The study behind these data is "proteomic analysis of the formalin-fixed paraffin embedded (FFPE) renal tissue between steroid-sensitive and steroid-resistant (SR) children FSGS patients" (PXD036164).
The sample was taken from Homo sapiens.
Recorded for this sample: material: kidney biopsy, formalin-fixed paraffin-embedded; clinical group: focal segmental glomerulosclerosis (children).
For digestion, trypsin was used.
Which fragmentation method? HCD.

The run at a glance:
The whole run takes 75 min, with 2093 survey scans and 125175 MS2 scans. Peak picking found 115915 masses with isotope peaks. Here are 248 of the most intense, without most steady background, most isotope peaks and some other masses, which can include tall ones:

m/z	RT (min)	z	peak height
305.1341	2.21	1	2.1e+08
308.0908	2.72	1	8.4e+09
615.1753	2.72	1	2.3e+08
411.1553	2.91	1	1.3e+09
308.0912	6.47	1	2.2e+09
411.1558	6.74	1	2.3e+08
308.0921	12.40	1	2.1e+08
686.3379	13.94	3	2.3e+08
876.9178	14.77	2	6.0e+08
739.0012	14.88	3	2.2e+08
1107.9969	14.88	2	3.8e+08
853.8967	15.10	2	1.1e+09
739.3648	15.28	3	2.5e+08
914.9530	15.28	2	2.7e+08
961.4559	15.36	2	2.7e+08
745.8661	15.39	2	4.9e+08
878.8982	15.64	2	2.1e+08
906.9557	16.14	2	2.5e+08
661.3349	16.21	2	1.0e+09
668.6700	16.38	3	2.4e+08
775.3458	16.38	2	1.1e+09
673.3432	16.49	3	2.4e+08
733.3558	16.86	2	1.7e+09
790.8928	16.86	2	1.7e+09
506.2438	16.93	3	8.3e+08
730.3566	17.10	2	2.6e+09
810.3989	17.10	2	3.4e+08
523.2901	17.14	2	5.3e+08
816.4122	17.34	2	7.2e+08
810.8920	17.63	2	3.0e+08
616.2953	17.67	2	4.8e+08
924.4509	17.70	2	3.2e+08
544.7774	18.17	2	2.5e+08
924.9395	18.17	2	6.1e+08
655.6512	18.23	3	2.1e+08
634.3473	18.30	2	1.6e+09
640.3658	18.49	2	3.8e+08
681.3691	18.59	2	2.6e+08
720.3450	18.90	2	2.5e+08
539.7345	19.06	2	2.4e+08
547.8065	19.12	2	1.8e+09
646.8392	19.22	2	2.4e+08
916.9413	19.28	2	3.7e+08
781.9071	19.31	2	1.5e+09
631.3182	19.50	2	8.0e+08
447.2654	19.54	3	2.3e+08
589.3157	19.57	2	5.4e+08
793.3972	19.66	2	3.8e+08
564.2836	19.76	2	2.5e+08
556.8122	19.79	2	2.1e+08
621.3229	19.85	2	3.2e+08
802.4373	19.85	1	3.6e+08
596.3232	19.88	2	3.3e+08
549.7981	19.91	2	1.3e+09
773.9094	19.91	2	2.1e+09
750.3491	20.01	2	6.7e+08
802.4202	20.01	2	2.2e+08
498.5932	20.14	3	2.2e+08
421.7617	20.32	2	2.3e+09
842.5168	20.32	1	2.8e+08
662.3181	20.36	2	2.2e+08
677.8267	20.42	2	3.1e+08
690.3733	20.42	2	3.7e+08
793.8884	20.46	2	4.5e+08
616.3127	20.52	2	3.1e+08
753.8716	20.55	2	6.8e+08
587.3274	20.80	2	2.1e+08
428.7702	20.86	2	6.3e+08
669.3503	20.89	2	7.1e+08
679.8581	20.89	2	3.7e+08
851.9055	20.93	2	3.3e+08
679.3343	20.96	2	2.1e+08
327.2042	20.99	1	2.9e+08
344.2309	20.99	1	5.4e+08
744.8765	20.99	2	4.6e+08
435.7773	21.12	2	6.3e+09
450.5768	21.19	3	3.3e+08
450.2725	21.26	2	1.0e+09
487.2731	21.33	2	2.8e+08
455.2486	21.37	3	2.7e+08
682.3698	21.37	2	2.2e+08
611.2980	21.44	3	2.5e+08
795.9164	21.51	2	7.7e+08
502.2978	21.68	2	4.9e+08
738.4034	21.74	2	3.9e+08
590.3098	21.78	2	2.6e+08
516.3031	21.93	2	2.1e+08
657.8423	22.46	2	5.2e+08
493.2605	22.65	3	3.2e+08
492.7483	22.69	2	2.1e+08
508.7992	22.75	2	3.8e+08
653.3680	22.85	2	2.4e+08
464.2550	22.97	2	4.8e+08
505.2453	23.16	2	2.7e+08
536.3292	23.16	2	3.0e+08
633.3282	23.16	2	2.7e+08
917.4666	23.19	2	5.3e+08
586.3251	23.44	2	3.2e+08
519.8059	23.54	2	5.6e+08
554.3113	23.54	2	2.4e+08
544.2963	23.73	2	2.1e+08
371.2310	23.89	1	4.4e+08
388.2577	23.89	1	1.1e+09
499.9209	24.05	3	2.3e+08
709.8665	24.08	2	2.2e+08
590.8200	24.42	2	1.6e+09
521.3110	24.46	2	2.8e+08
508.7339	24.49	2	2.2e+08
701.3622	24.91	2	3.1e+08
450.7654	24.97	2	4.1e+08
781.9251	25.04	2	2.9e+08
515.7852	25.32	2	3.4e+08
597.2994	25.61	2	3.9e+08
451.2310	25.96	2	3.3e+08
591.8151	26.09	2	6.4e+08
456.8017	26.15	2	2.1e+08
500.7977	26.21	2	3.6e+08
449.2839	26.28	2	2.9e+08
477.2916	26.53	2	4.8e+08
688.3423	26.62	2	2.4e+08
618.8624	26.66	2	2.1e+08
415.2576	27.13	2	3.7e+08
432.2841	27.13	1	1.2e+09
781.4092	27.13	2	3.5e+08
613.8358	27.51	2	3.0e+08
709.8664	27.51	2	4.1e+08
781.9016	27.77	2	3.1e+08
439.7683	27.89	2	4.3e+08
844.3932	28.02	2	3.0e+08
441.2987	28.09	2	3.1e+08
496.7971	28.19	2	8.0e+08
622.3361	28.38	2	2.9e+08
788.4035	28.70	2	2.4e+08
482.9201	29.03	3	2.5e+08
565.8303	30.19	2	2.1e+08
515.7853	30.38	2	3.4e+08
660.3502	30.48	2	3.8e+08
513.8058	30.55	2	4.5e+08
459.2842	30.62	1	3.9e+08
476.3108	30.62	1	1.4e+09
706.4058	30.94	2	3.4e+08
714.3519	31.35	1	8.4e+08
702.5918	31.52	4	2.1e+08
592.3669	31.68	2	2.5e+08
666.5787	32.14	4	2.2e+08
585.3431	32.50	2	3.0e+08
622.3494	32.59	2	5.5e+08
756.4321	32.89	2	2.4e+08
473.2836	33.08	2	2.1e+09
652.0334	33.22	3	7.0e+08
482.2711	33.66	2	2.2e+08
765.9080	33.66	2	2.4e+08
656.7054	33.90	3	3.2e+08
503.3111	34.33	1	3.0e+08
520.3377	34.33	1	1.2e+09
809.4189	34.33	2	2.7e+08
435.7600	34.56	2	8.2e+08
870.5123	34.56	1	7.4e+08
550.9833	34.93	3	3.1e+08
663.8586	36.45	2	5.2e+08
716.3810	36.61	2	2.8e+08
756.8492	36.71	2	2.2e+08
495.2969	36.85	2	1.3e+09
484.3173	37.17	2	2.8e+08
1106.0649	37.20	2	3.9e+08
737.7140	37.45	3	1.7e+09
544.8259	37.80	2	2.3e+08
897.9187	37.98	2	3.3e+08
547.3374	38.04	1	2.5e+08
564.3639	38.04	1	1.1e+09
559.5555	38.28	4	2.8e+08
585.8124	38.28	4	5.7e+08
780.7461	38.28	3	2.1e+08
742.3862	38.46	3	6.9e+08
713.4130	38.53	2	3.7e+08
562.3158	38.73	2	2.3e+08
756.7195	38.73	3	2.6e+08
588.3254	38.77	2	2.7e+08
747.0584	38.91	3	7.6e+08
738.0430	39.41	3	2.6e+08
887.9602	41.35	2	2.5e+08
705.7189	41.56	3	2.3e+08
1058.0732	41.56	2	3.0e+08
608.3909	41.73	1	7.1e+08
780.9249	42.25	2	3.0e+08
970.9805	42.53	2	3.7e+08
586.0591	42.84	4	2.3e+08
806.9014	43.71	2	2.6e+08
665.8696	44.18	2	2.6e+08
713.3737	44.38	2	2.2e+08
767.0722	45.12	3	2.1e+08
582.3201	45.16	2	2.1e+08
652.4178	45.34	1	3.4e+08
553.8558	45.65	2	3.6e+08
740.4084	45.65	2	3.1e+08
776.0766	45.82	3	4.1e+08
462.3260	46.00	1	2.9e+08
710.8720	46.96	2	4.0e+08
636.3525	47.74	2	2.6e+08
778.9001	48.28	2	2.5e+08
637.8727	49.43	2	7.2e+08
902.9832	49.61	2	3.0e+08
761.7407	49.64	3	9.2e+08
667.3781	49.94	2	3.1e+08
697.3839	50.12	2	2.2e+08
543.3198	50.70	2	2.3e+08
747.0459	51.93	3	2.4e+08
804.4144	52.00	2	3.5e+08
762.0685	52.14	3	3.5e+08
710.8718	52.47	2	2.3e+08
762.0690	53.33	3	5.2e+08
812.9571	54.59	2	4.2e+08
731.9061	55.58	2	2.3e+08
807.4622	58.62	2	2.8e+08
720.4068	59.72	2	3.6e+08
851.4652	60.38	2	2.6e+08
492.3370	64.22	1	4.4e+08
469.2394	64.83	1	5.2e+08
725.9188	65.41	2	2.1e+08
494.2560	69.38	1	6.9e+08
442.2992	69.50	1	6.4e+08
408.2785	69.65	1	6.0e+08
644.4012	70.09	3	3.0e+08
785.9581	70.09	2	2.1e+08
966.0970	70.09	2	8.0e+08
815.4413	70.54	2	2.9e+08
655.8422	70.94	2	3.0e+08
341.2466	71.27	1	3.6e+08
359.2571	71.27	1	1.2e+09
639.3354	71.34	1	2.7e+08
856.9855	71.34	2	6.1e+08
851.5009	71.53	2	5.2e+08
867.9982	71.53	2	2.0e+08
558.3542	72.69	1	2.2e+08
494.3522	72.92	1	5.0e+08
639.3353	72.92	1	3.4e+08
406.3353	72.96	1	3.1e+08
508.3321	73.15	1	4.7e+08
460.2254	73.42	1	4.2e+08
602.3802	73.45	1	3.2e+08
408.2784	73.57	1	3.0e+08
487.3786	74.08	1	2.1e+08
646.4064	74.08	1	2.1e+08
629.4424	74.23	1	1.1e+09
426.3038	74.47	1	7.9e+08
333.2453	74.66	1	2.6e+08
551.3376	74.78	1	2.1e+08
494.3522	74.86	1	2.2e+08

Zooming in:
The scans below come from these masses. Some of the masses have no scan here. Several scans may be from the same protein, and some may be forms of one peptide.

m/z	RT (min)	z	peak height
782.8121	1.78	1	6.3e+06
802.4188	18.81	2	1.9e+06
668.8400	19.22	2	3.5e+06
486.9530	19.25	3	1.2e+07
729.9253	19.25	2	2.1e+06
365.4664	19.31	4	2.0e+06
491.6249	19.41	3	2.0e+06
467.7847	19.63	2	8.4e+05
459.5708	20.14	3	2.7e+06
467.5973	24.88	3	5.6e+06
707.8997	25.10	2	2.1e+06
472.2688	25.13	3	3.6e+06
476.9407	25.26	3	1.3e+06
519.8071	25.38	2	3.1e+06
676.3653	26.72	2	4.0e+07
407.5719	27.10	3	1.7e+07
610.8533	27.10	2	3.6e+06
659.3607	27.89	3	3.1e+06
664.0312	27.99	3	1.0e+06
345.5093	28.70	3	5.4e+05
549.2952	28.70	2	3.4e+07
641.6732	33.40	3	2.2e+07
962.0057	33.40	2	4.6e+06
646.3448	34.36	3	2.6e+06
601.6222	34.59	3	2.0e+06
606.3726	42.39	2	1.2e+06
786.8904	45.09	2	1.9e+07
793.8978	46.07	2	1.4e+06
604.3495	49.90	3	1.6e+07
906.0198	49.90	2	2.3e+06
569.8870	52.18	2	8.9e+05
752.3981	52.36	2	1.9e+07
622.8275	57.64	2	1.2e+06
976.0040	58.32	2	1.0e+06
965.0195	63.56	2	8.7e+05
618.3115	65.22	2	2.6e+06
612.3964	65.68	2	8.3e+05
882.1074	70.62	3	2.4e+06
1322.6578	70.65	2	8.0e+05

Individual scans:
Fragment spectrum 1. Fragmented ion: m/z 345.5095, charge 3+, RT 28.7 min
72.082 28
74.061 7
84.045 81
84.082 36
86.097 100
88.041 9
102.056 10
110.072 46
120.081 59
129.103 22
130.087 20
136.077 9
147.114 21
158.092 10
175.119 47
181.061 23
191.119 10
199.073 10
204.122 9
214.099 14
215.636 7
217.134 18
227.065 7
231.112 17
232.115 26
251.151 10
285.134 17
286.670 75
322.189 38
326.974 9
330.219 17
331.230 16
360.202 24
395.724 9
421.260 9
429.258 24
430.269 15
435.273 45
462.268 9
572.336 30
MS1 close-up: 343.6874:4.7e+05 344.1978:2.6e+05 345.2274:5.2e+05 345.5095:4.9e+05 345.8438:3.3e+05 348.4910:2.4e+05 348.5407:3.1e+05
Putative peptide: EDAFHIFR
Posterior probability: 99%
Source protein: Sodium/myo-inositol cotransporter 2 (SLC5A11, Q8WWX8)
Matched peaks: {"E-H2O immonium": 84.045, "L/I immonium": 86.097, "D immonium": 88.041, "a1": 102.056, "H immonium": 110.072, "F immonium": 120.081, "y1-NH3": 158.092, "y1": 175.119, "b2-H2O": 227.065, "internal HI": 251.151, "internal FH": 285.134, "y4²⁺": 286.670, "y2": 322.189, "y5²⁺": 360.202, "y6²⁺": 395.724, "y3": 435.273, "y4": 572.336}

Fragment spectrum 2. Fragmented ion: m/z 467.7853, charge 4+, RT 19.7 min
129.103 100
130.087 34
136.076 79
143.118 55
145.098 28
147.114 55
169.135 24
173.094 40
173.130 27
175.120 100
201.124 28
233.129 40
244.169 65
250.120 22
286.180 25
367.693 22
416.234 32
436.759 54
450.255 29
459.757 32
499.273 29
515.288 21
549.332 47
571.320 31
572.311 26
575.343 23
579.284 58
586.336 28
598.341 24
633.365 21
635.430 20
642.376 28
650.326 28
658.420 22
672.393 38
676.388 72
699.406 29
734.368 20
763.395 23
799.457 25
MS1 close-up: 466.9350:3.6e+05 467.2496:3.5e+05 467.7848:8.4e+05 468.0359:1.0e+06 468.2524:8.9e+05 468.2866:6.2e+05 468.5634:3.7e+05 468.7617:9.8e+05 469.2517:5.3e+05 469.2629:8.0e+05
Putative peptide: IGPK(me)KPLPDHVSIVEPK
Posterior probability: 15%
Also possible: IGPKK(me)PLPDHVSIVEPK [15%]
The doubt is over which residue is modified.
Source protein: Small ribosomal subunit protein uS3 (RPS3, P23396), if the peptide is right
Matched peaks, assuming the first: {"y1-H2O": 129.103, "y1-NH3": 130.087, "a2": 143.118, "y1": 147.114, "y2": 244.169, "b10²⁺": 549.332, "b12-H2O²⁺": 633.365, "b6": 635.430, "b12²⁺": 642.376, "y6": 672.393}

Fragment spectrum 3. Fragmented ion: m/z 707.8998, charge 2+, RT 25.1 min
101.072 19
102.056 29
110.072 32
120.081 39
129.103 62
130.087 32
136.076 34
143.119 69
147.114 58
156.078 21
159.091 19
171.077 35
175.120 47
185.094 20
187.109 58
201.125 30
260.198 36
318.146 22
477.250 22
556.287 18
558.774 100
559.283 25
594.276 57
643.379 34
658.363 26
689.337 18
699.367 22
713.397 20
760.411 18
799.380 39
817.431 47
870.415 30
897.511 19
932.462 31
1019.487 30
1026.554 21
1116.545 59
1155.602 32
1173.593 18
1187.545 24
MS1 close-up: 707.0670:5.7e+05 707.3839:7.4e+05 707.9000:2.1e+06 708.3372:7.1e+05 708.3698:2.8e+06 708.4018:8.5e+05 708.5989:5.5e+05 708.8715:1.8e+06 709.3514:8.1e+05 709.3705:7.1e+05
Putative peptide: VK(me)ENIDALEELK
Posterior probability: 85%
Source protein: 4-hydroxyphenylpyruvate dioxygenase (HPD, P32754)
Matched peaks: {"E immonium": 102.056, "y1-H2O": 129.103, "y1-NH3": 130.087, "y1": 147.114, "y2": 260.198, "y11²⁺": 658.363, "b6": 713.397, "y7": 817.431, "b8": 897.511, "b9": 1026.554, "b10": 1155.602, "y10": 1173.593}

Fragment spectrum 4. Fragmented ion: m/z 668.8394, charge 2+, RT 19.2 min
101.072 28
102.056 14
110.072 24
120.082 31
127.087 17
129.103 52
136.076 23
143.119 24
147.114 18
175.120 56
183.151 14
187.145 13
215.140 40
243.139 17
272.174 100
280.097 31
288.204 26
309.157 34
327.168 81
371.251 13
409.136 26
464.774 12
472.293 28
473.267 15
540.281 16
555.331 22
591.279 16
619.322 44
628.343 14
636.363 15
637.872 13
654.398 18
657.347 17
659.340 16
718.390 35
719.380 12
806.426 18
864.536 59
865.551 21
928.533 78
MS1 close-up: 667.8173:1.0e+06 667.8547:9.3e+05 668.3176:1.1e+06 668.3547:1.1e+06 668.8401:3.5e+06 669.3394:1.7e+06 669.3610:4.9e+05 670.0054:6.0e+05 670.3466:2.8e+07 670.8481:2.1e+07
Putative peptide: KC(triox)EPIVM(ox)TVPR
Posterior probability: 90%
Source protein: Coronin-1B (CORO1B, Q9BR76)
Matched peaks: {"E immonium": 102.056, "y1": 175.120, "y2": 272.174, "b2": 280.097, "b3": 409.136, "y8²⁺": 464.774, "y4": 472.293, "y5-CH4SO": 555.331, "y5": 619.322, "y6-CH4SO": 654.398, "y6": 718.390, "y8-CH4SO": 864.536, "y8": 928.533}

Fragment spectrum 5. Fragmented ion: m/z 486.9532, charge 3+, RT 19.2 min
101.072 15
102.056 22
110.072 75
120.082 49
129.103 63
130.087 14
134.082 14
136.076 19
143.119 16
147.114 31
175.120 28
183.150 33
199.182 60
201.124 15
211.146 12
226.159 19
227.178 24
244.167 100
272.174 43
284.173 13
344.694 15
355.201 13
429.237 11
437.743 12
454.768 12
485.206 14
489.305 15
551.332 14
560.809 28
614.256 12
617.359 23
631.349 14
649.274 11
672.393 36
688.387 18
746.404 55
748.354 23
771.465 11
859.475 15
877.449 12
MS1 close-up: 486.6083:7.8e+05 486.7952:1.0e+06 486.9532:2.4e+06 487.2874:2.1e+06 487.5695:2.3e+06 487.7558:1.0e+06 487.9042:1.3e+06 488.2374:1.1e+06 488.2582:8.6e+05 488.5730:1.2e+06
Putative peptide: KPLPDHVSIVEPK
Posterior probability: 99%
Source protein: Small ribosomal subunit protein uS3 (RPS3, P23396)
Matched peaks: {"E immonium": 102.056, "H immonium": 110.072, "y1-H2O": 129.103, "y1-NH3": 130.087, "y1": 147.114, "b2": 226.159, "y2": 244.167, "b6²⁺": 344.694, "y3-H2O": 355.201, "b8-NH3²⁺": 429.237, "b8²⁺": 437.743, "y8²⁺": 454.768, "b5": 551.332, "y10²⁺": 560.809, "y11²⁺": 617.359, "y6": 672.393, "b6": 688.387, "y7": 771.465}

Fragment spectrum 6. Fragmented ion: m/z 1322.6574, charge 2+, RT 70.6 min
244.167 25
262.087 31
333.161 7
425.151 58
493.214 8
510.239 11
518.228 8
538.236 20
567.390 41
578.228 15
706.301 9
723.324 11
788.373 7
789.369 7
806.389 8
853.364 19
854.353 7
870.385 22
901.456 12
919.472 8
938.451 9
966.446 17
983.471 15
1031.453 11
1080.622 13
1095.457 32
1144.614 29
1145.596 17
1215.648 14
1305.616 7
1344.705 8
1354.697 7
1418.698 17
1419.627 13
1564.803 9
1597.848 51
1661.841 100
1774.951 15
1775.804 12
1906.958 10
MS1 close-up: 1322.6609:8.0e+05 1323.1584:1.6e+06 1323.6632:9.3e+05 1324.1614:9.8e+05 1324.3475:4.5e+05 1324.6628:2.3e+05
Putative peptide: M(ox)NYIGQFLPGYEAPAFM(ox)DPLLPK
Posterior probability: 99%
Source protein: 4-hydroxyphenylpyruvate dioxygenase (HPD, P32754)
Matched peaks: {"y2": 244.167, "b2": 262.087, "b3": 425.151, "a4": 510.239, "internal PGYEA": 518.228, "b4": 538.236, "y5": 567.390, "b5-NH3": 578.228, "b6": 723.324, "b7-CH4SO": 806.389, "b7-NH3": 853.364, "b7": 870.385, "b8-CH4SO": 919.472, "b8-NH3": 966.446, "b8": 983.471, "y10-CH4SO": 1080.622, "y10": 1144.614, "y11": 1215.648, "y12": 1344.705, "y15": 1661.841}

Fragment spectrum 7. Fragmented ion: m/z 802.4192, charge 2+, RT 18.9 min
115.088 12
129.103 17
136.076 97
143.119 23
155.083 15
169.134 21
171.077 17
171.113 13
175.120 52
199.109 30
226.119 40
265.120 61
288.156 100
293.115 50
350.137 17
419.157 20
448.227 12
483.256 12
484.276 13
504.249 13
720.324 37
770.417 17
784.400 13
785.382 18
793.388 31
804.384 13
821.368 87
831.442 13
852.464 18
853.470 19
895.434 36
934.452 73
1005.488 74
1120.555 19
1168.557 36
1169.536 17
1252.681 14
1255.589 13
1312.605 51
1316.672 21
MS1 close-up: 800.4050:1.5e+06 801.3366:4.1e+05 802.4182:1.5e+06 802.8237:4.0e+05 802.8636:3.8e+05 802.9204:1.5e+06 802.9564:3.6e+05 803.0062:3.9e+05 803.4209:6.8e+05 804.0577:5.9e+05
Putative peptide: GGKPE(me)PPAM(ox)PQPVPTA
Posterior probability: 20%
Also possible: GGK(me)PEPPAM(ox)PQPVPTA [15%]
The doubt is over which residue is modified.
Source protein: Small ribosomal subunit protein uS3 (RPS3, P23396), if the peptide is right
Matched peaks, assuming the first: {"b3-NH3": 226.119, "y3": 288.156, "b9²⁺": 448.227, "b5": 483.256, "y5": 484.276, "prec-CH4SO²⁺": 770.417, "b9-CH4SO": 831.442, "b9": 895.434, "b11": 1120.555, "b13-CH4SO": 1252.681, "b13": 1316.672}

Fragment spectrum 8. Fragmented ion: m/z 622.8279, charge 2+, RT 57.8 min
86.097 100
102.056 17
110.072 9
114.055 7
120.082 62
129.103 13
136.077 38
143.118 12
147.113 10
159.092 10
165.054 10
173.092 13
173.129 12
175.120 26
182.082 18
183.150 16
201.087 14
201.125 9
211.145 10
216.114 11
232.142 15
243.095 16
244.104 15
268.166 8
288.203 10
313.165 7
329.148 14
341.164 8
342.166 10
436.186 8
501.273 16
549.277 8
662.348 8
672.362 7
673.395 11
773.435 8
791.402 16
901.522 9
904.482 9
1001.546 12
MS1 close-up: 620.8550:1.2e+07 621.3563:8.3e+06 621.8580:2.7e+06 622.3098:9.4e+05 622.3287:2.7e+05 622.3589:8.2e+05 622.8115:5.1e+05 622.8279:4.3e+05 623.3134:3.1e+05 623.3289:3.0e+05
Putative peptide: GWPLELLC(cam)EK
Posterior probability: 90%
Also possible: GWPLELIC(cam)EK [10%]
I/L variants: identical fragment masses.
Source protein: Interleukin enhancer-binding factor 3 (ILF3, Q12906) (or a close relative)
Matched peaks, assuming the first: {"L/I immonium": 86.097, "E immonium": 102.056, "y1-H2O": 129.103, "y1": 147.113, "W immonium": 159.092, "a2": 216.114, "b2": 244.104, "a3": 313.165, "b3": 341.164, "y3": 436.186, "y8²⁺": 501.273, "y4": 549.277, "y5": 662.348, "y6": 791.402, "y7": 904.482, "y8": 1001.546}

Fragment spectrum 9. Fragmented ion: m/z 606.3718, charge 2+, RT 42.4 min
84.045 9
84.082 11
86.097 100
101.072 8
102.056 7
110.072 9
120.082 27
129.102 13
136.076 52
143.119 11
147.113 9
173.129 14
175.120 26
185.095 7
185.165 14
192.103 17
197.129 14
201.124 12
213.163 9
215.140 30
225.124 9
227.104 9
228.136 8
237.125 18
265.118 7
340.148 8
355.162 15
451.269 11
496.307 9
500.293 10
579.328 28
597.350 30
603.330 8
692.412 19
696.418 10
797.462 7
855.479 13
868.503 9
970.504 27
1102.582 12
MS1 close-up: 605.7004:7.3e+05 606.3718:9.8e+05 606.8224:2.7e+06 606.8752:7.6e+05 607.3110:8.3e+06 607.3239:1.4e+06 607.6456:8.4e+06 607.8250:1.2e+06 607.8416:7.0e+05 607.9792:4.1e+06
Putative peptide: VLPSIVN(deam)EVLK
Posterior probability: 30%
Source protein: Prohibitin-2 (PHB2, Q99623), if the peptide is right
Matched peaks: {"E-H2O immonium": 84.045, "K-NH3 immonium": 84.082, "L/I immonium": 86.097, "E immonium": 102.056, "y1-H2O": 129.102, "y1": 147.113, "a2": 185.165, "b2": 213.163, "y9²⁺": 500.293, "prec-H2O²⁺": 597.350, "y5": 603.330, "y7-H2O": 797.462}

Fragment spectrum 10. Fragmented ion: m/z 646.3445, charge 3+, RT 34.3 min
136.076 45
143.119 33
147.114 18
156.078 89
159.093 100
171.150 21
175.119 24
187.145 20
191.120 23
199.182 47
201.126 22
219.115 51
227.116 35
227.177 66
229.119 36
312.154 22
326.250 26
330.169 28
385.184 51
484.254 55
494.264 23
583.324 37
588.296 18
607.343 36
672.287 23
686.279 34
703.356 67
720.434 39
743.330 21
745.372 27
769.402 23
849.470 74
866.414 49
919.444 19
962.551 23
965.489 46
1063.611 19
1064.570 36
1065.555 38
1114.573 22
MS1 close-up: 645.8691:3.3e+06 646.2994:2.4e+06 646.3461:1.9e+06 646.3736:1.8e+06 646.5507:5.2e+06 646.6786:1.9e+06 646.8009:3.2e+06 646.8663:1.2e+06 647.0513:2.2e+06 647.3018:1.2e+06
Putative peptide: no peptide assigned

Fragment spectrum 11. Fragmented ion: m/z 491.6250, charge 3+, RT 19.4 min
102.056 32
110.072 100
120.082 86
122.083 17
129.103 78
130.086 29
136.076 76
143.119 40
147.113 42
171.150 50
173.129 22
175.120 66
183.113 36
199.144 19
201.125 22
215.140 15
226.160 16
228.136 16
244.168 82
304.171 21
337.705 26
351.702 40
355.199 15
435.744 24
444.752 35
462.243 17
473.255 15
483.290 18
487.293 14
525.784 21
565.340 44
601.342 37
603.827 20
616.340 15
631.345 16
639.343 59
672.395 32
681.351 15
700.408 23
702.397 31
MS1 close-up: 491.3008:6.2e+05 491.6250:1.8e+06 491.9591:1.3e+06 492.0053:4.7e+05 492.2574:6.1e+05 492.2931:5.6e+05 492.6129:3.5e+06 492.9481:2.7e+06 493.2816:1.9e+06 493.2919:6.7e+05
Relative to scan 5, the neutral mass is about 14.02 Da heavier. The peaks in common include that scan's y1, y2 and y6. Moved by the same mass, divided by the ion's charge: scan 5's b5 to 565.340, b6 to 702.397, b6²⁺ to 351.702, b8²⁺ to 444.752.
Putative peptide: K(me)PLPDHVSIVEPK
Posterior probability: 90%
Source protein: Small ribosomal subunit protein uS3 (RPS3, P23396)
Matched peaks: {"E immonium": 102.056, "H immonium": 110.072, "y1-H2O": 129.103, "y1-NH3": 130.086, "y1": 147.113, "y2": 244.168, "b6²⁺": 351.702, "y3-H2O": 355.199, "b8-H2O²⁺": 435.744, "b8²⁺": 444.752, "b5": 565.340, "y6": 672.395, "b6": 702.397}

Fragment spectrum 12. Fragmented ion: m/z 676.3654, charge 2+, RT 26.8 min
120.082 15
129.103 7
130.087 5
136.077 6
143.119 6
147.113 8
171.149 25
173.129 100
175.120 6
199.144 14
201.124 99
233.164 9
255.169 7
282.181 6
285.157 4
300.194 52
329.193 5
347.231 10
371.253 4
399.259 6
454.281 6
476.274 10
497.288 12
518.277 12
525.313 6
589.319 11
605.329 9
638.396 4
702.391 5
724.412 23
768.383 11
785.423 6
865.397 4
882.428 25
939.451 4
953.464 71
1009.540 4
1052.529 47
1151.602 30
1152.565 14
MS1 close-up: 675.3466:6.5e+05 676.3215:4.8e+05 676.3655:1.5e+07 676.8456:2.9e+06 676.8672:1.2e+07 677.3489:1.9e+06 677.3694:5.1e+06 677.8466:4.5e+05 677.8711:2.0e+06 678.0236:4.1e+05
Putative peptide: SIVVANYEESIK
Posterior probability: 99%
Source protein: 4-hydroxyphenylpyruvate dioxygenase (HPD, P32754)
Matched peaks: {"y1-H2O": 129.103, "y1-NH3": 130.087, "Y immonium": 136.077, "y1": 147.113, "internal VV-CO": 171.149, "a2": 173.129, "internal VV": 199.144, "b2": 201.124, "b3-H2O": 282.181, "internal VAN": 285.157, "b3": 300.194, "y3": 347.231, "b4": 399.259, "y4": 476.274, "y6": 768.383, "y7-NH3": 865.397, "y7": 882.428, "y8": 953.464, "y9": 1052.529, "y10": 1151.602}

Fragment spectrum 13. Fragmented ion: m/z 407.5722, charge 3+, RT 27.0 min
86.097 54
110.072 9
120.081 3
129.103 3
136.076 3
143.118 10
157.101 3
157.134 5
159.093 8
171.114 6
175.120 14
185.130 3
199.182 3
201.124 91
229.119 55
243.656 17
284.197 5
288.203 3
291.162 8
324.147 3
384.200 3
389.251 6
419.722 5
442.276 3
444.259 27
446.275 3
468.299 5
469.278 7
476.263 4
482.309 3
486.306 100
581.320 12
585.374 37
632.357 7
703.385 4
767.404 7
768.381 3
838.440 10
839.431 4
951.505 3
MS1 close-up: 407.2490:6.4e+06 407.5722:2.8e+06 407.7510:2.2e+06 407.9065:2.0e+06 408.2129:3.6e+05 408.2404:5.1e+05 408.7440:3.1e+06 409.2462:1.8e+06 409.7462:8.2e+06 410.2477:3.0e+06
Putative peptide: VGIIAWHPTAR
Posterior probability: 99%
Source protein: Coronin-1B (CORO1B, Q9BR76)
Matched peaks: {"L/I immonium": 86.097, "H immonium": 110.072, "a2": 129.103, "W immonium": 159.093, "y1": 175.120, "internal GII": 284.197, "y5²⁺": 291.162, "y6²⁺": 384.200, "y7²⁺": 419.722, "y4": 444.259, "y8²⁺": 476.263, "y5": 581.320, "y6": 767.404, "y7": 838.440, "y8": 951.505}

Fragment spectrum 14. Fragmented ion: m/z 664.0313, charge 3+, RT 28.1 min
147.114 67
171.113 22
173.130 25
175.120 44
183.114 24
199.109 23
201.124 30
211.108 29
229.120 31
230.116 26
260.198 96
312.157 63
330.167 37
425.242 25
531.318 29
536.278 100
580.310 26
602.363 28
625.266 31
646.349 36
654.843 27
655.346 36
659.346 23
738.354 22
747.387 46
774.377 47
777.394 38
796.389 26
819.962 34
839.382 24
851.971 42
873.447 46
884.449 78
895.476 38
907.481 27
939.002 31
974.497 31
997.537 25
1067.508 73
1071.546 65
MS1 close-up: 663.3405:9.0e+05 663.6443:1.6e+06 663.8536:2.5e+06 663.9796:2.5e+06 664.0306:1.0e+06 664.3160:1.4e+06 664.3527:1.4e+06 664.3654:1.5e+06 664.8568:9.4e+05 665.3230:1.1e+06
Putative peptide: ISSPTGSK(me2)DLQM(ox)VNISLR
Posterior probability: 25%
Source protein: Prohibitin-2 (PHB2, Q99623), if the peptide is right
Matched peaks: {"a2": 173.130, "y1": 175.120, "b2-H2O": 183.114, "b2": 201.124, "y5": 602.363, "y15-CH4SO²⁺": 819.962, "y15²⁺": 851.971, "b9-NH3": 884.449, "y16²⁺": 895.476, "y17²⁺": 939.002, "b10-NH3": 997.537}

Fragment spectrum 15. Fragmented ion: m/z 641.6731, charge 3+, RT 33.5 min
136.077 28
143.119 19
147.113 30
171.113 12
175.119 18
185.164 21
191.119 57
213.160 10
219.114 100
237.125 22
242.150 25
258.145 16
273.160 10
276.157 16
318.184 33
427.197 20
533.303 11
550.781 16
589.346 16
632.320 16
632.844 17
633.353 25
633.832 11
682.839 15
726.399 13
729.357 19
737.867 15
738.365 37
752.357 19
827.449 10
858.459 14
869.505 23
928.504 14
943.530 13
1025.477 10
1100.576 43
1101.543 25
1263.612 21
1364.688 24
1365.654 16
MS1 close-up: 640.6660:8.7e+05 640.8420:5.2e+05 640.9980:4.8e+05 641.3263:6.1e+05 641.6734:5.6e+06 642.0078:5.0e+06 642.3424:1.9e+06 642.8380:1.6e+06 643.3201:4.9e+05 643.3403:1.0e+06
Putative peptide: FAVLQTYGDTTHTLVEK
Posterior probability: 99%
Source protein: 4-hydroxyphenylpyruvate dioxygenase (HPD, P32754)
Matched peaks: {"Y immonium": 136.077, "internal AV-CO": 143.119, "y1": 147.113, "internal AV": 171.113, "internal VL-CO": 185.164, "a2": 191.119, "internal VL": 213.160, "b2": 219.114, "internal LQ": 242.150, "y2-H2O": 258.145, "y2": 276.157, "b3": 318.184, "y10²⁺": 550.781, "y5": 589.346, "y11²⁺": 632.320, "y12²⁺": 682.839, "y13-H2O²⁺": 737.867, "y13-NH3²⁺": 738.365, "y7": 827.449, "y8": 928.504, "y10": 1100.576, "y11": 1263.612, "y12": 1364.688}

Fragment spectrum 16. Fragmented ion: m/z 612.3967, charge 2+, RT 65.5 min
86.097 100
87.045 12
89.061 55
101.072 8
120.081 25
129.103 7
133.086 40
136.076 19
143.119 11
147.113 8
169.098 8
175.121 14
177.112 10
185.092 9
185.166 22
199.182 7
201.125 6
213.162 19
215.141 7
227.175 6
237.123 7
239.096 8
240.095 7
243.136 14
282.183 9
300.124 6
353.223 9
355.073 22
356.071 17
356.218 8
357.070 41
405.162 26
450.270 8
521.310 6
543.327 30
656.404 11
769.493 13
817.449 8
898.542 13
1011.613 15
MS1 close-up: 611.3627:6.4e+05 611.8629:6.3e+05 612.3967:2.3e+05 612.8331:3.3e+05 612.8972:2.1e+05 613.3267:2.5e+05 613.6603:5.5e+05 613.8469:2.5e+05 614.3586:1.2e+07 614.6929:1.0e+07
Putative peptide: LVLELLPTGLR
Posterior probability: 99%
Source protein: Sodium/myo-inositol cotransporter 2 (SLC5A11, Q8WWX8)
Matched peaks: {"L/I immonium": 86.097, "y1": 175.121, "a2": 185.166, "b2": 213.162, "internal LEL": 356.218, "y5": 543.327, "y6": 656.404, "y7": 769.493, "y8": 898.542, "y9": 1011.613}

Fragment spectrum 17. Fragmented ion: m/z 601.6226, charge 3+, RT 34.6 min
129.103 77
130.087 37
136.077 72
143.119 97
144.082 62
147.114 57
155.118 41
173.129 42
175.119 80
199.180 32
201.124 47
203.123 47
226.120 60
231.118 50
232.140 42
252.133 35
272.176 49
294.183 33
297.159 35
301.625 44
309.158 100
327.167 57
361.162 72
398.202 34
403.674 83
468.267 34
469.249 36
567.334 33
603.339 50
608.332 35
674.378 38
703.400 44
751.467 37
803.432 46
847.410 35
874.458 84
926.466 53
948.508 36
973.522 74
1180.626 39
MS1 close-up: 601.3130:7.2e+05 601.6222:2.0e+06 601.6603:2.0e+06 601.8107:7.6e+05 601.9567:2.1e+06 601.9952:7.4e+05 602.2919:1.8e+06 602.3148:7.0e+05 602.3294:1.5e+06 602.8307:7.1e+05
Putative peptide: unknown

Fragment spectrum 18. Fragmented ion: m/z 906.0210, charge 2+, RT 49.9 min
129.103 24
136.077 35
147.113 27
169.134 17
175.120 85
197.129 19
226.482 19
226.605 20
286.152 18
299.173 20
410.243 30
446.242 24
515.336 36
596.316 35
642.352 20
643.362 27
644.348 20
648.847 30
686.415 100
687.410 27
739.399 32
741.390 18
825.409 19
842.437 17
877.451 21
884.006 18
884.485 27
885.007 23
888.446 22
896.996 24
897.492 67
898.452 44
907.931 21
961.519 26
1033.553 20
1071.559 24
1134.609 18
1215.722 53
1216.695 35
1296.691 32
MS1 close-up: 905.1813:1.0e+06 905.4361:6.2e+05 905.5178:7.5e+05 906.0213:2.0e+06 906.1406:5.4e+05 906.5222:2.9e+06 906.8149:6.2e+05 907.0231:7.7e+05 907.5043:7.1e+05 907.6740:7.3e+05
Putative peptide: PVQDRPTLFLEVIQR
Posterior probability: 85%
Source protein: 4-hydroxyphenylpyruvate dioxygenase (HPD, P32754)
Matched peaks: {"a2": 169.134, "y1": 175.120, "b2": 197.129, "y2-NH3": 286.152, "y4": 515.336, "b5": 596.316, "b11²⁺": 648.847, "y11²⁺": 686.415, "prec-H2O²⁺": 896.996, "prec-NH3²⁺": 897.492, "y10": 1215.722, "b11": 1296.691}

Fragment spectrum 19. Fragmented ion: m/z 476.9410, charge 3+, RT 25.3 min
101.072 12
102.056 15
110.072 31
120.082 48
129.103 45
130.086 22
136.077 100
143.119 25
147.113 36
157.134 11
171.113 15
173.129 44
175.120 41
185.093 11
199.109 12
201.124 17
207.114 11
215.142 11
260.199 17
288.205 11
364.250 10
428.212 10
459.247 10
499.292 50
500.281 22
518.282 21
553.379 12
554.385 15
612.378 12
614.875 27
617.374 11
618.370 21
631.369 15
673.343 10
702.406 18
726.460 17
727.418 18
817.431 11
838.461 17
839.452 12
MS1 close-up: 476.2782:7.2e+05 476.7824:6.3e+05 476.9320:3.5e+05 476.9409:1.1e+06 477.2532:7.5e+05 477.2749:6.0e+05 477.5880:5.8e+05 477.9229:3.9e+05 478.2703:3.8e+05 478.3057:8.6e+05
Relative to scan 3, the neutral mass is about 14.02 Da heavier. Shared peaks include that scan's y1, y2 and y7.
Putative peptide: VK(me2)ENIDALEELK
Posterior probability: 85%
Source protein: 4-hydroxyphenylpyruvate dioxygenase (HPD, P32754)
Matched peaks: {"E immonium": 102.056, "y1-H2O": 129.103, "y1-NH3": 130.086, "y1": 147.113, "y2": 260.199, "b4": 499.292, "y4-H2O": 500.281, "y4": 518.282, "b5": 612.378, "y5": 631.369, "y6": 702.406, "y7": 817.431}

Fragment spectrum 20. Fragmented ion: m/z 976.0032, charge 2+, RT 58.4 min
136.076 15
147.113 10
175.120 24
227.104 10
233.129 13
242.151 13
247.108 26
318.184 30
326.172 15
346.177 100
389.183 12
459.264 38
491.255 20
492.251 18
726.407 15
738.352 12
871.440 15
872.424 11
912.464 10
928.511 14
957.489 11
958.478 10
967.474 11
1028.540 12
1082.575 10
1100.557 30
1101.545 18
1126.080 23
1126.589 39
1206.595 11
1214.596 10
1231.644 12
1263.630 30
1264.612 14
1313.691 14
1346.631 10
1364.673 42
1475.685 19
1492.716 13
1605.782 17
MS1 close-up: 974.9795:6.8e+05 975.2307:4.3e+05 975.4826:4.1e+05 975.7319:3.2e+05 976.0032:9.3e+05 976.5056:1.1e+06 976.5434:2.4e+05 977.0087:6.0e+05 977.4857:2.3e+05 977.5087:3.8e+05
Relative to scan 15, this peptide measures about 27.99 Da heavier. Shared peaks include scan 15's y1, y8, y10, y11 and y12. Moved by the same mass: scan 15's b2 to 247.108, b3 to 346.177.
Putative peptide: (fo)-FAVLQTYGDTTHTLVEK
Posterior probability: 85%
Source protein: 4-hydroxyphenylpyruvate dioxygenase (HPD, P32754)
Matched peaks: {"Y immonium": 136.076, "y1": 147.113, "internal LQ": 242.151, "b2": 247.108, "a3": 318.184, "b3": 346.177, "b4": 459.264, "y6": 726.407, "y13-NH3²⁺": 738.352, "y8": 928.511, "prec-NH3²⁺": 967.474, "y10": 1100.557, "y11": 1263.630, "y12": 1364.673, "y13-NH3": 1475.685, "y13": 1492.716, "y14": 1605.782}

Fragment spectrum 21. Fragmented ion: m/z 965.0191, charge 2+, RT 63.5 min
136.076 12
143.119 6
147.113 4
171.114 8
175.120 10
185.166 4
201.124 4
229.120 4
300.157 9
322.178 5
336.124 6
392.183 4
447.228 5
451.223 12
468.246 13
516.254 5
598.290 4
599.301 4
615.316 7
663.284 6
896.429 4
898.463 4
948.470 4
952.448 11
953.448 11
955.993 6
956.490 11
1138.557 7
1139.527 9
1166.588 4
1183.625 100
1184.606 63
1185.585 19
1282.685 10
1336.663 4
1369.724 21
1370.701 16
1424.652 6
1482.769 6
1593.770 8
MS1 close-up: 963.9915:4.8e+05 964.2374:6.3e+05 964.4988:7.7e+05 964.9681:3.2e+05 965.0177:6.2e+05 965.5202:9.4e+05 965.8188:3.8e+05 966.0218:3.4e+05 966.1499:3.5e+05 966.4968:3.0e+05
Putative peptide: GLEFLSVPSTYYK(fo)QLR
Posterior probability: 75%
Source protein: 4-hydroxyphenylpyruvate dioxygenase (HPD, P32754), if the peptide is right
Matched peaks: {"Y immonium": 136.076, "a2": 143.119, "b2": 171.114, "y1": 175.120, "internal LS": 201.124, "b3": 300.157, "b4": 447.228, "y6": 898.463, "prec-H2O²⁺": 955.993, "prec-NH3²⁺": 956.490, "y9-NH3": 1166.588, "y9": 1183.625, "y10": 1282.685, "y11": 1369.724, "y12": 1482.769}

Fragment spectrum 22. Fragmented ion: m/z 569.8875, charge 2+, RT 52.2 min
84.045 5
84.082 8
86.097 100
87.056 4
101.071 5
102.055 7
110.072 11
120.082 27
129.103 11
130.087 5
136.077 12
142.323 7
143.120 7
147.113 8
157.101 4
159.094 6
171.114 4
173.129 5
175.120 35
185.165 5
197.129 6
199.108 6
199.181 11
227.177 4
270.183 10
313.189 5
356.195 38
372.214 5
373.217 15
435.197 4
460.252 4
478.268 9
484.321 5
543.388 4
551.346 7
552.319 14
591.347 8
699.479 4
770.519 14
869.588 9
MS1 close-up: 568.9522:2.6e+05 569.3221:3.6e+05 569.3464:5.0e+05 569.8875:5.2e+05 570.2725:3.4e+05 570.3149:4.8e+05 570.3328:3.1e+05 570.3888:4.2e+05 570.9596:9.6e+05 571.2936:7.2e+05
Putative peptide: VGLVAK(fo)GLLLK
Posterior probability: 75%
Source protein: Interleukin enhancer-binding factor 3 (ILF3, Q12906), if the peptide is right
Matched peaks: {"K-NH3 immonium": 84.082, "L/I immonium": 86.097, "a2": 129.103, "y1-NH3": 130.087, "y1": 147.113, "b3": 270.183, "y5": 543.388, "y6": 699.479, "y7": 770.519, "y8": 869.588}

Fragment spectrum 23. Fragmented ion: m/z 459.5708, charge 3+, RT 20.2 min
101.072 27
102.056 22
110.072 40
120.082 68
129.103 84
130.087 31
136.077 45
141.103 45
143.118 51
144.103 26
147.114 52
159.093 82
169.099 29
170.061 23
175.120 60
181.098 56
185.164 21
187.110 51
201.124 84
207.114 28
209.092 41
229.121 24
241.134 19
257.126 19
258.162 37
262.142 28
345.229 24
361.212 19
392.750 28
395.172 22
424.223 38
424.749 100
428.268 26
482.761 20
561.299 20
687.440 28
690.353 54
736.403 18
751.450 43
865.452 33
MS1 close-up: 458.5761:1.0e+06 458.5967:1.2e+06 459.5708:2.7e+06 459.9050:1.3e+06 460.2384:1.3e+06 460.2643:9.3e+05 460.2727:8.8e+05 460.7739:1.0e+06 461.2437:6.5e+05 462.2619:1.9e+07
Putative peptide: EPWVEQDK(me)FGK
Posterior probability: 30%
Also possible: EPWVEQD(me)KFGK [10%]
The doubt is over which residue is modified.
Source protein: 4-hydroxyphenylpyruvate dioxygenase (HPD, P32754), if the peptide is right
Matched peaks, assuming the first: {"Q immonium": 101.072, "a1": 102.056, "F immonium": 120.082, "y1-H2O": 129.103, "y1-NH3": 130.087, "y1": 147.114, "W immonium": 159.093, "y2-NH3": 187.110, "b2-H2O": 209.092, "b3-H2O": 395.172, "y7-H2O²⁺": 424.223, "y8²⁺": 482.761, "y6": 736.403, "y7": 865.452}

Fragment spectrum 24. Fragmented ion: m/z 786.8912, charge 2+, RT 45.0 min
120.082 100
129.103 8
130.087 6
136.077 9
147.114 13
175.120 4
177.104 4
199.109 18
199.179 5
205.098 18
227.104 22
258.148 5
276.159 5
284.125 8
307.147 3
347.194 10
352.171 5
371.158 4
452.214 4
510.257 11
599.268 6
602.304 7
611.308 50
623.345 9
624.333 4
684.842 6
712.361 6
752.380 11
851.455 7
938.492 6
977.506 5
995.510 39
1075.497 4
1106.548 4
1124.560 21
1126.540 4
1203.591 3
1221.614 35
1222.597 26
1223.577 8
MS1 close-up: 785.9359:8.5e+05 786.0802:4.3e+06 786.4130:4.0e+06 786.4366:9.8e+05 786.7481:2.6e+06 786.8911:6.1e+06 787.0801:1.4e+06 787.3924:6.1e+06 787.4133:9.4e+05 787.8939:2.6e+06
Putative peptide: FGFPEGSVELYAEK
Posterior probability: 99%
Source protein: Small ribosomal subunit protein uS3 (RPS3, P23396)
Matched peaks: {"F immonium": 120.082, "y1-H2O": 129.103, "y1-NH3": 130.087, "Y immonium": 136.077, "y1": 147.114, "a2": 177.104, "internal PE-CO": 199.109, "b2": 205.098, "internal PE": 227.104, "y2-H2O": 258.148, "y2": 276.159, "internal PEG": 284.125, "y3": 347.194, "b3": 352.171, "internal PEGS": 371.158, "y4": 510.257, "internal PEGSVE": 599.268, "y11-H2O²⁺": 602.304, "y11²⁺": 611.308, "y5": 623.345, "y12²⁺": 684.842, "y6": 752.380, "y7": 851.455, "y8": 938.492, "y9-H2O": 977.506, "y9": 995.510, "y10-H2O": 1106.548, "y10": 1124.560, "y11-H2O": 1203.591, "y11": 1221.614}

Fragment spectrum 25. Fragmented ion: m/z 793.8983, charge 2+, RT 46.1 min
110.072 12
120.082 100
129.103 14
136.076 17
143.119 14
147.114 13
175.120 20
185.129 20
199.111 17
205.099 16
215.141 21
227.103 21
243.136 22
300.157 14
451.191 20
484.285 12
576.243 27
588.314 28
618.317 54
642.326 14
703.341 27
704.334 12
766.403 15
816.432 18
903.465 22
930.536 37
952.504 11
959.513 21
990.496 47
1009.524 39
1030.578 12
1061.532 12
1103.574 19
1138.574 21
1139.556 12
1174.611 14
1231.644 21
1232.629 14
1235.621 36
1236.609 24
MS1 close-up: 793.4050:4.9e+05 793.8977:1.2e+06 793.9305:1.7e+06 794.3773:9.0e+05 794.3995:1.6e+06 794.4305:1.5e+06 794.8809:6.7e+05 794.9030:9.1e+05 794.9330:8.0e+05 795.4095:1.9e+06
Putative peptide: FGFPEGSVELYAE(me)K
Posterior probability: 45%
Also possible: FGFPEGSVE(me)LYAEK [45%]
The doubt is over which residue is modified.
Source protein: Small ribosomal subunit protein uS3 (RPS3, P23396)
Matched peaks, assuming the first: {"F immonium": 120.082, "y1-H2O": 129.103, "Y immonium": 136.076, "y1": 147.114, "b2": 205.099, "y11²⁺": 618.317, "y6": 766.403, "y8": 952.504, "y9": 1009.524, "y10": 1138.574, "y11": 1235.621}

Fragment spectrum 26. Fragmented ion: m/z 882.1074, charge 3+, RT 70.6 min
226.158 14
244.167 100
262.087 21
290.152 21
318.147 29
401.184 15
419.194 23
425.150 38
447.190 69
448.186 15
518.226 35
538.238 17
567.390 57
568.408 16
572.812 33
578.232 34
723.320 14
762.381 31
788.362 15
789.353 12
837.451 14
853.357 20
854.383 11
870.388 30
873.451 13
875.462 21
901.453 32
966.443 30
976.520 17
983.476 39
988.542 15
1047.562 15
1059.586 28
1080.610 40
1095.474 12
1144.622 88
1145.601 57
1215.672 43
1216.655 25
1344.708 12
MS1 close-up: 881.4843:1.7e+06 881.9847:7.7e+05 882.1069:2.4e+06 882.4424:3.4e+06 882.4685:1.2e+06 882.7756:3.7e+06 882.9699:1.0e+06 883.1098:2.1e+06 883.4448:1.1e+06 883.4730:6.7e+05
The same neutral mass as scan 6, in a different charge state and at about the same time. The peaks in common include scan 6's b6, b7, b8, y2, y5, y10, y11 and y12.
Putative peptide: M(ox)NYIGQFLPGYEAPAFM(ox)DPLLPK
Posterior probability: 99%
Source protein: 4-hydroxyphenylpyruvate dioxygenase (HPD, P32754)
Matched peaks: {"y2-H2O": 226.158, "y2": 244.167, "b2": 262.087, "internal PGY": 318.147, "b3": 425.150, "internal PGYE": 447.190, "internal PGYEA": 518.226, "b4": 538.238, "y5": 567.390, "y10²⁺": 572.812, "b5-NH3": 578.232, "b6": 723.320, "b7-NH3": 853.357, "b7": 870.388, "b8-NH3": 966.443, "y8": 976.520, "b8": 983.476, "y9": 1047.562, "y10-CH4SO": 1080.610, "y10": 1144.622, "y11": 1215.672, "y12": 1344.708}

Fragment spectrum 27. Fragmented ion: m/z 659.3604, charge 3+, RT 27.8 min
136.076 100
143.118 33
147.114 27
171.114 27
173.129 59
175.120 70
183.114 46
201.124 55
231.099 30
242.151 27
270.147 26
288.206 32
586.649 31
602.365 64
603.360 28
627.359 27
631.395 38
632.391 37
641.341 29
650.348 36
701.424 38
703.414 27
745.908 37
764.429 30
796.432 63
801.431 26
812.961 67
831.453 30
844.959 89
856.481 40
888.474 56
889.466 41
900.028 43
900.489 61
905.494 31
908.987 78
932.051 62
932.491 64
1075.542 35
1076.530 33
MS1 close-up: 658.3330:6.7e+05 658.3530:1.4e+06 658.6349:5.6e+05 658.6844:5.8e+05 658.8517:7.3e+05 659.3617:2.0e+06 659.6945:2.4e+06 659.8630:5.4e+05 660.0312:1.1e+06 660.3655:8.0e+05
Putative peptide: ISSPTGSK(me)DLQM(ox)VNISLR
Posterior probability: 30%
Also possible: ISSPTGSKD(me)LQM(ox)VNISLR [10%]
The doubt is over which residue is modified.
Source protein: Prohibitin-2 (PHB2, Q99623), if the peptide is right
Matched peaks, assuming the first: {"a2": 173.129, "y1": 175.120, "b2-H2O": 183.114, "b2": 201.124, "b3-H2O": 270.147, "y2": 288.206, "y5": 602.365, "y13²⁺": 745.908, "y14-CH4SO²⁺": 764.429, "y14²⁺": 796.432, "y15-CH4SO²⁺": 812.961, "y15²⁺": 844.959, "y16²⁺": 888.474}

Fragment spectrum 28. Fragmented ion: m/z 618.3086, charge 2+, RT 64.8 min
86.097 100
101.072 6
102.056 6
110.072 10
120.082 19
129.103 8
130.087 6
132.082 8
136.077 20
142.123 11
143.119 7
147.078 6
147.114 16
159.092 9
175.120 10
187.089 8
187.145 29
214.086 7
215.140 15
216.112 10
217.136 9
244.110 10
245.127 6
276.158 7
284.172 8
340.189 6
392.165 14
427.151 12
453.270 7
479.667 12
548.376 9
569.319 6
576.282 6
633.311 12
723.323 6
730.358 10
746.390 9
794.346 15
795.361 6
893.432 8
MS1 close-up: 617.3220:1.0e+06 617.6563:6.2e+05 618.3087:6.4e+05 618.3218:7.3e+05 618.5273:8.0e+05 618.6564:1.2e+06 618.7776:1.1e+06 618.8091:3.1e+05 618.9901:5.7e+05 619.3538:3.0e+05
Putative peptide: GWPLELLC(triox)EK
Posterior probability: 40%
Source protein: Interleukin enhancer-binding factor 3 (ILF3, Q12906) (or a close relative), if the peptide is right
Matched peaks: {"L/I immonium": 86.097, "E immonium": 102.056, "y1-H2O": 129.103, "y1-NH3": 130.087, "y1": 147.114, "W immonium": 159.092, "a2": 216.112, "b2": 244.110, "y2": 276.158, "internal PLE": 340.189, "y3": 427.151, "internal PLEL": 453.270}

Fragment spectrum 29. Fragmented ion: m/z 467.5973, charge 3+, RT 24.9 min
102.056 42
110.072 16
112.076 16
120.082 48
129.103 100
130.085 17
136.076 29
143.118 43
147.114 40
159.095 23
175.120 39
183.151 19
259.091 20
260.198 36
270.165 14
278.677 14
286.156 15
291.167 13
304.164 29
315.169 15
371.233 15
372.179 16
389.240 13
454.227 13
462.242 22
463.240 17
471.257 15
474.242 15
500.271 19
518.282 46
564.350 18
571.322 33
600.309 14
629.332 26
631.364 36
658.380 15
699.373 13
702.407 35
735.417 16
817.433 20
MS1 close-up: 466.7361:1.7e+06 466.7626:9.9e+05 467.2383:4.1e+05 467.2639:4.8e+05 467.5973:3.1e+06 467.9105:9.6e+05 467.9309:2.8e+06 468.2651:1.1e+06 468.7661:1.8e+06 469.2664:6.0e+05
Relative to scan 3, the neutral mass is about 14.01 Da lighter. The peaks in common include that scan's y1, y2 and y7. Moved by the same mass: scan 3's b6 to 699.373.
Putative peptide: VKENIDALEELK
Posterior probability: 99%
Source protein: 4-hydroxyphenylpyruvate dioxygenase (HPD, P32754)
Matched peaks: {"E immonium": 102.056, "y1-H2O": 129.103, "y1-NH3": 130.085, "y1": 147.114, "y2": 260.198, "y3-H2O": 371.233, "internal LEE": 372.179, "y3": 389.240, "b4-NH3": 454.227, "b4": 471.257, "y4-H2O": 500.271, "y4": 518.282, "y5": 631.364, "b6": 699.373, "y6": 702.407, "y7": 817.433}

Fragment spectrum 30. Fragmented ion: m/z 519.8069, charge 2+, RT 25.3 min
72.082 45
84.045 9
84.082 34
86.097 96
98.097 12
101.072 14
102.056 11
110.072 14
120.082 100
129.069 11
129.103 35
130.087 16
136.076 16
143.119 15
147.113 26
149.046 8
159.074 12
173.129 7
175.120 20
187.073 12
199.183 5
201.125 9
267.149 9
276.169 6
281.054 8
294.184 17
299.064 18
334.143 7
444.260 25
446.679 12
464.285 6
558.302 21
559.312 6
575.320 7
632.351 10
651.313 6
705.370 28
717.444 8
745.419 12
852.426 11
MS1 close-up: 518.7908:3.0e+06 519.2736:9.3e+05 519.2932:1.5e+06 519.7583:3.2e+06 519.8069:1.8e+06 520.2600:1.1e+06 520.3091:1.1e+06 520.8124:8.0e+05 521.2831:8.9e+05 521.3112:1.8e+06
Putative peptide: K(me)FVADGIFK
Posterior probability: 80%
Also possible: KFVAD(me)GIFK [5%]
The doubt is over which residue is modified.
Source protein: Small ribosomal subunit protein uS3 (RPS3, P23396)
Matched peaks, assuming the first: {"V immonium": 72.082, "K-NH3 immonium": 84.082, "L/I immonium": 86.097, "F immonium": 120.082, "y1-H2O": 129.103, "y1-NH3": 130.087, "y1": 147.113, "internal AD": 187.073, "y2-H2O": 276.169, "y2": 294.184, "y4": 464.285, "b5-NH3": 558.302, "b5": 575.320, "b6": 632.351, "b7": 745.419}

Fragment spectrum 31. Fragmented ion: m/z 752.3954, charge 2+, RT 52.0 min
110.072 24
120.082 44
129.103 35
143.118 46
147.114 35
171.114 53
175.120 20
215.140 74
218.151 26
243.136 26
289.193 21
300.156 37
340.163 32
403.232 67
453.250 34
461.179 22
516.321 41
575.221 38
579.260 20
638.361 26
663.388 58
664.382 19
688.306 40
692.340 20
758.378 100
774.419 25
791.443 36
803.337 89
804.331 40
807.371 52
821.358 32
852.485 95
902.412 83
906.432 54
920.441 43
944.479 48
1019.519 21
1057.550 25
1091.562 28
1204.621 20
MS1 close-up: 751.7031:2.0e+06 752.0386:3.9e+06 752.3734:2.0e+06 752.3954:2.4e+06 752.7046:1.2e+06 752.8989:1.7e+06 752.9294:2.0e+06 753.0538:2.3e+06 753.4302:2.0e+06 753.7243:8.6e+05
Putative peptide: GLEFLSVPSTYYK
Posterior probability: 99%
Source protein: 4-hydroxyphenylpyruvate dioxygenase (HPD, P32754)
Matched peaks: {"F immonium": 120.082, "y1-H2O": 129.103, "a2": 143.118, "y1": 147.114, "b2": 171.114, "b3": 300.156, "y6": 758.378, "y8": 944.479, "y10": 1204.621}

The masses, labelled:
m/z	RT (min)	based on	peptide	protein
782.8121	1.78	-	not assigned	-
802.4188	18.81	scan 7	GGKPE(me)PPAM(ox)PQPVPTA (only a guess)	RPS3, if the peptide is right
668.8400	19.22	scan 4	KC(triox)EPIVM(ox)TVPR	CORO1B
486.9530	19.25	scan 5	KPLPDHVSIVEPK	RPS3
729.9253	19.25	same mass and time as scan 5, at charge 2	KPLPDHVSIVEPK	RPS3
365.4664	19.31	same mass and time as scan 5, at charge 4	KPLPDHVSIVEPK	RPS3
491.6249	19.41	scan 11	K(me)PLPDHVSIVEPK	RPS3
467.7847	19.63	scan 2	IGPK(me)KPLPDHVSIVEPK (only a guess)	RPS3, if the peptide is right
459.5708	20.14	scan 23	EPWVEQDK(me)FGK (only a guess)	HPD, if the peptide is right
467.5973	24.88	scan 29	VKENIDALEELK	HPD
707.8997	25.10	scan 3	VK(me)ENIDALEELK	HPD
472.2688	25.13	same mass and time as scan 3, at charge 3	VK(me)ENIDALEELK	HPD
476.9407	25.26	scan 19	VK(me2)ENIDALEELK	HPD
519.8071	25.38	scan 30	K(me)FVADGIFK (site uncertain)	RPS3
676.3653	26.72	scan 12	SIVVANYEESIK	HPD
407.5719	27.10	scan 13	VGIIAWHPTAR	CORO1B
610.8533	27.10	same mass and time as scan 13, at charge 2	VGIIAWHPTAR	CORO1B
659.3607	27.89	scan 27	ISSPTGSK(me)DLQM(ox)VNISLR (only a guess)	PHB2, if the peptide is right
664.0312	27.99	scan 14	ISSPTGSK(me2)DLQM(ox)VNISLR (only a guess)	PHB2, if the peptide is right
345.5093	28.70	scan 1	EDAFHIFR	SLC5A11
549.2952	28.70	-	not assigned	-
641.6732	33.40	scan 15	FAVLQTYGDTTHTLVEK	HPD
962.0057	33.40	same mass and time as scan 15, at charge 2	FAVLQTYGDTTHTLVEK	HPD
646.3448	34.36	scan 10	not assigned	-
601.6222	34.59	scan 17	not assigned	-
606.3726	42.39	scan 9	VLPSIVN(deam)EVLK (only a guess)	PHB2, if the peptide is right
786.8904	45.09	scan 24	FGFPEGSVELYAEK	RPS3
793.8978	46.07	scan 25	FGFPEGSVELYAE(me)K (site uncertain)	RPS3
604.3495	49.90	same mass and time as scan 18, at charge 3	PVQDRPTLFLEVIQR	HPD
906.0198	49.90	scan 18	PVQDRPTLFLEVIQR	HPD
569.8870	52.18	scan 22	VGLVAK(fo)GLLLK (uncertain)	ILF3, if the peptide is right
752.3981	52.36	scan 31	GLEFLSVPSTYYK	HPD
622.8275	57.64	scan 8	GWPLELLC(cam)EK	ILF3 (or a close relative)
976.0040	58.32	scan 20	(fo)-FAVLQTYGDTTHTLVEK	HPD
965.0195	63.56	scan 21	GLEFLSVPSTYYK(fo)QLR (uncertain)	HPD, if the peptide is right
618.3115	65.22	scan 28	GWPLELLC(triox)EK (only a guess)	ILF3 (or a close relative), if the peptide is right
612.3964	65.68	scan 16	LVLELLPTGLR	SLC5A11
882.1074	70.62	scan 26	M(ox)NYIGQFLPGYEAPAFM(ox)DPLLPK	HPD
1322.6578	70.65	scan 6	M(ox)NYIGQFLPGYEAPAFM(ox)DPLLPK	HPD

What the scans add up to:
- Scans 1 and 16: 2 peptides of Sodium/myo-inositol cotransporter 2 (SLC5A11, Q8WWX8). These scans cover residues 255-262 and 364-374 of its 675 residues.
- Scans 3, 6, 12, 15, 18, 19, 20, 26, 29 and 31: 6 peptides of 4-hydroxyphenylpyruvate dioxygenase (HPD, P32754). These scans cover residues 133-172, 226-237, 285-297, 310-321 and 339-353 of its 393 residues. Scans 21 and 23 may belong here too.
- Scans 4 and 13: 2 peptides of Coronin-1B (CORO1B, Q9BR76). These scans cover residues 135-145 and 344-354 of its 489 residues.
- Scans 5, 11, 24, 25 and 30: 3 peptides of Small ribosomal subunit protein uS3 (RPS3, P23396). These scans cover residues 10-18, 77-90 and 202-214 of its 243 residues. Scans 2 and 7 may belong here too.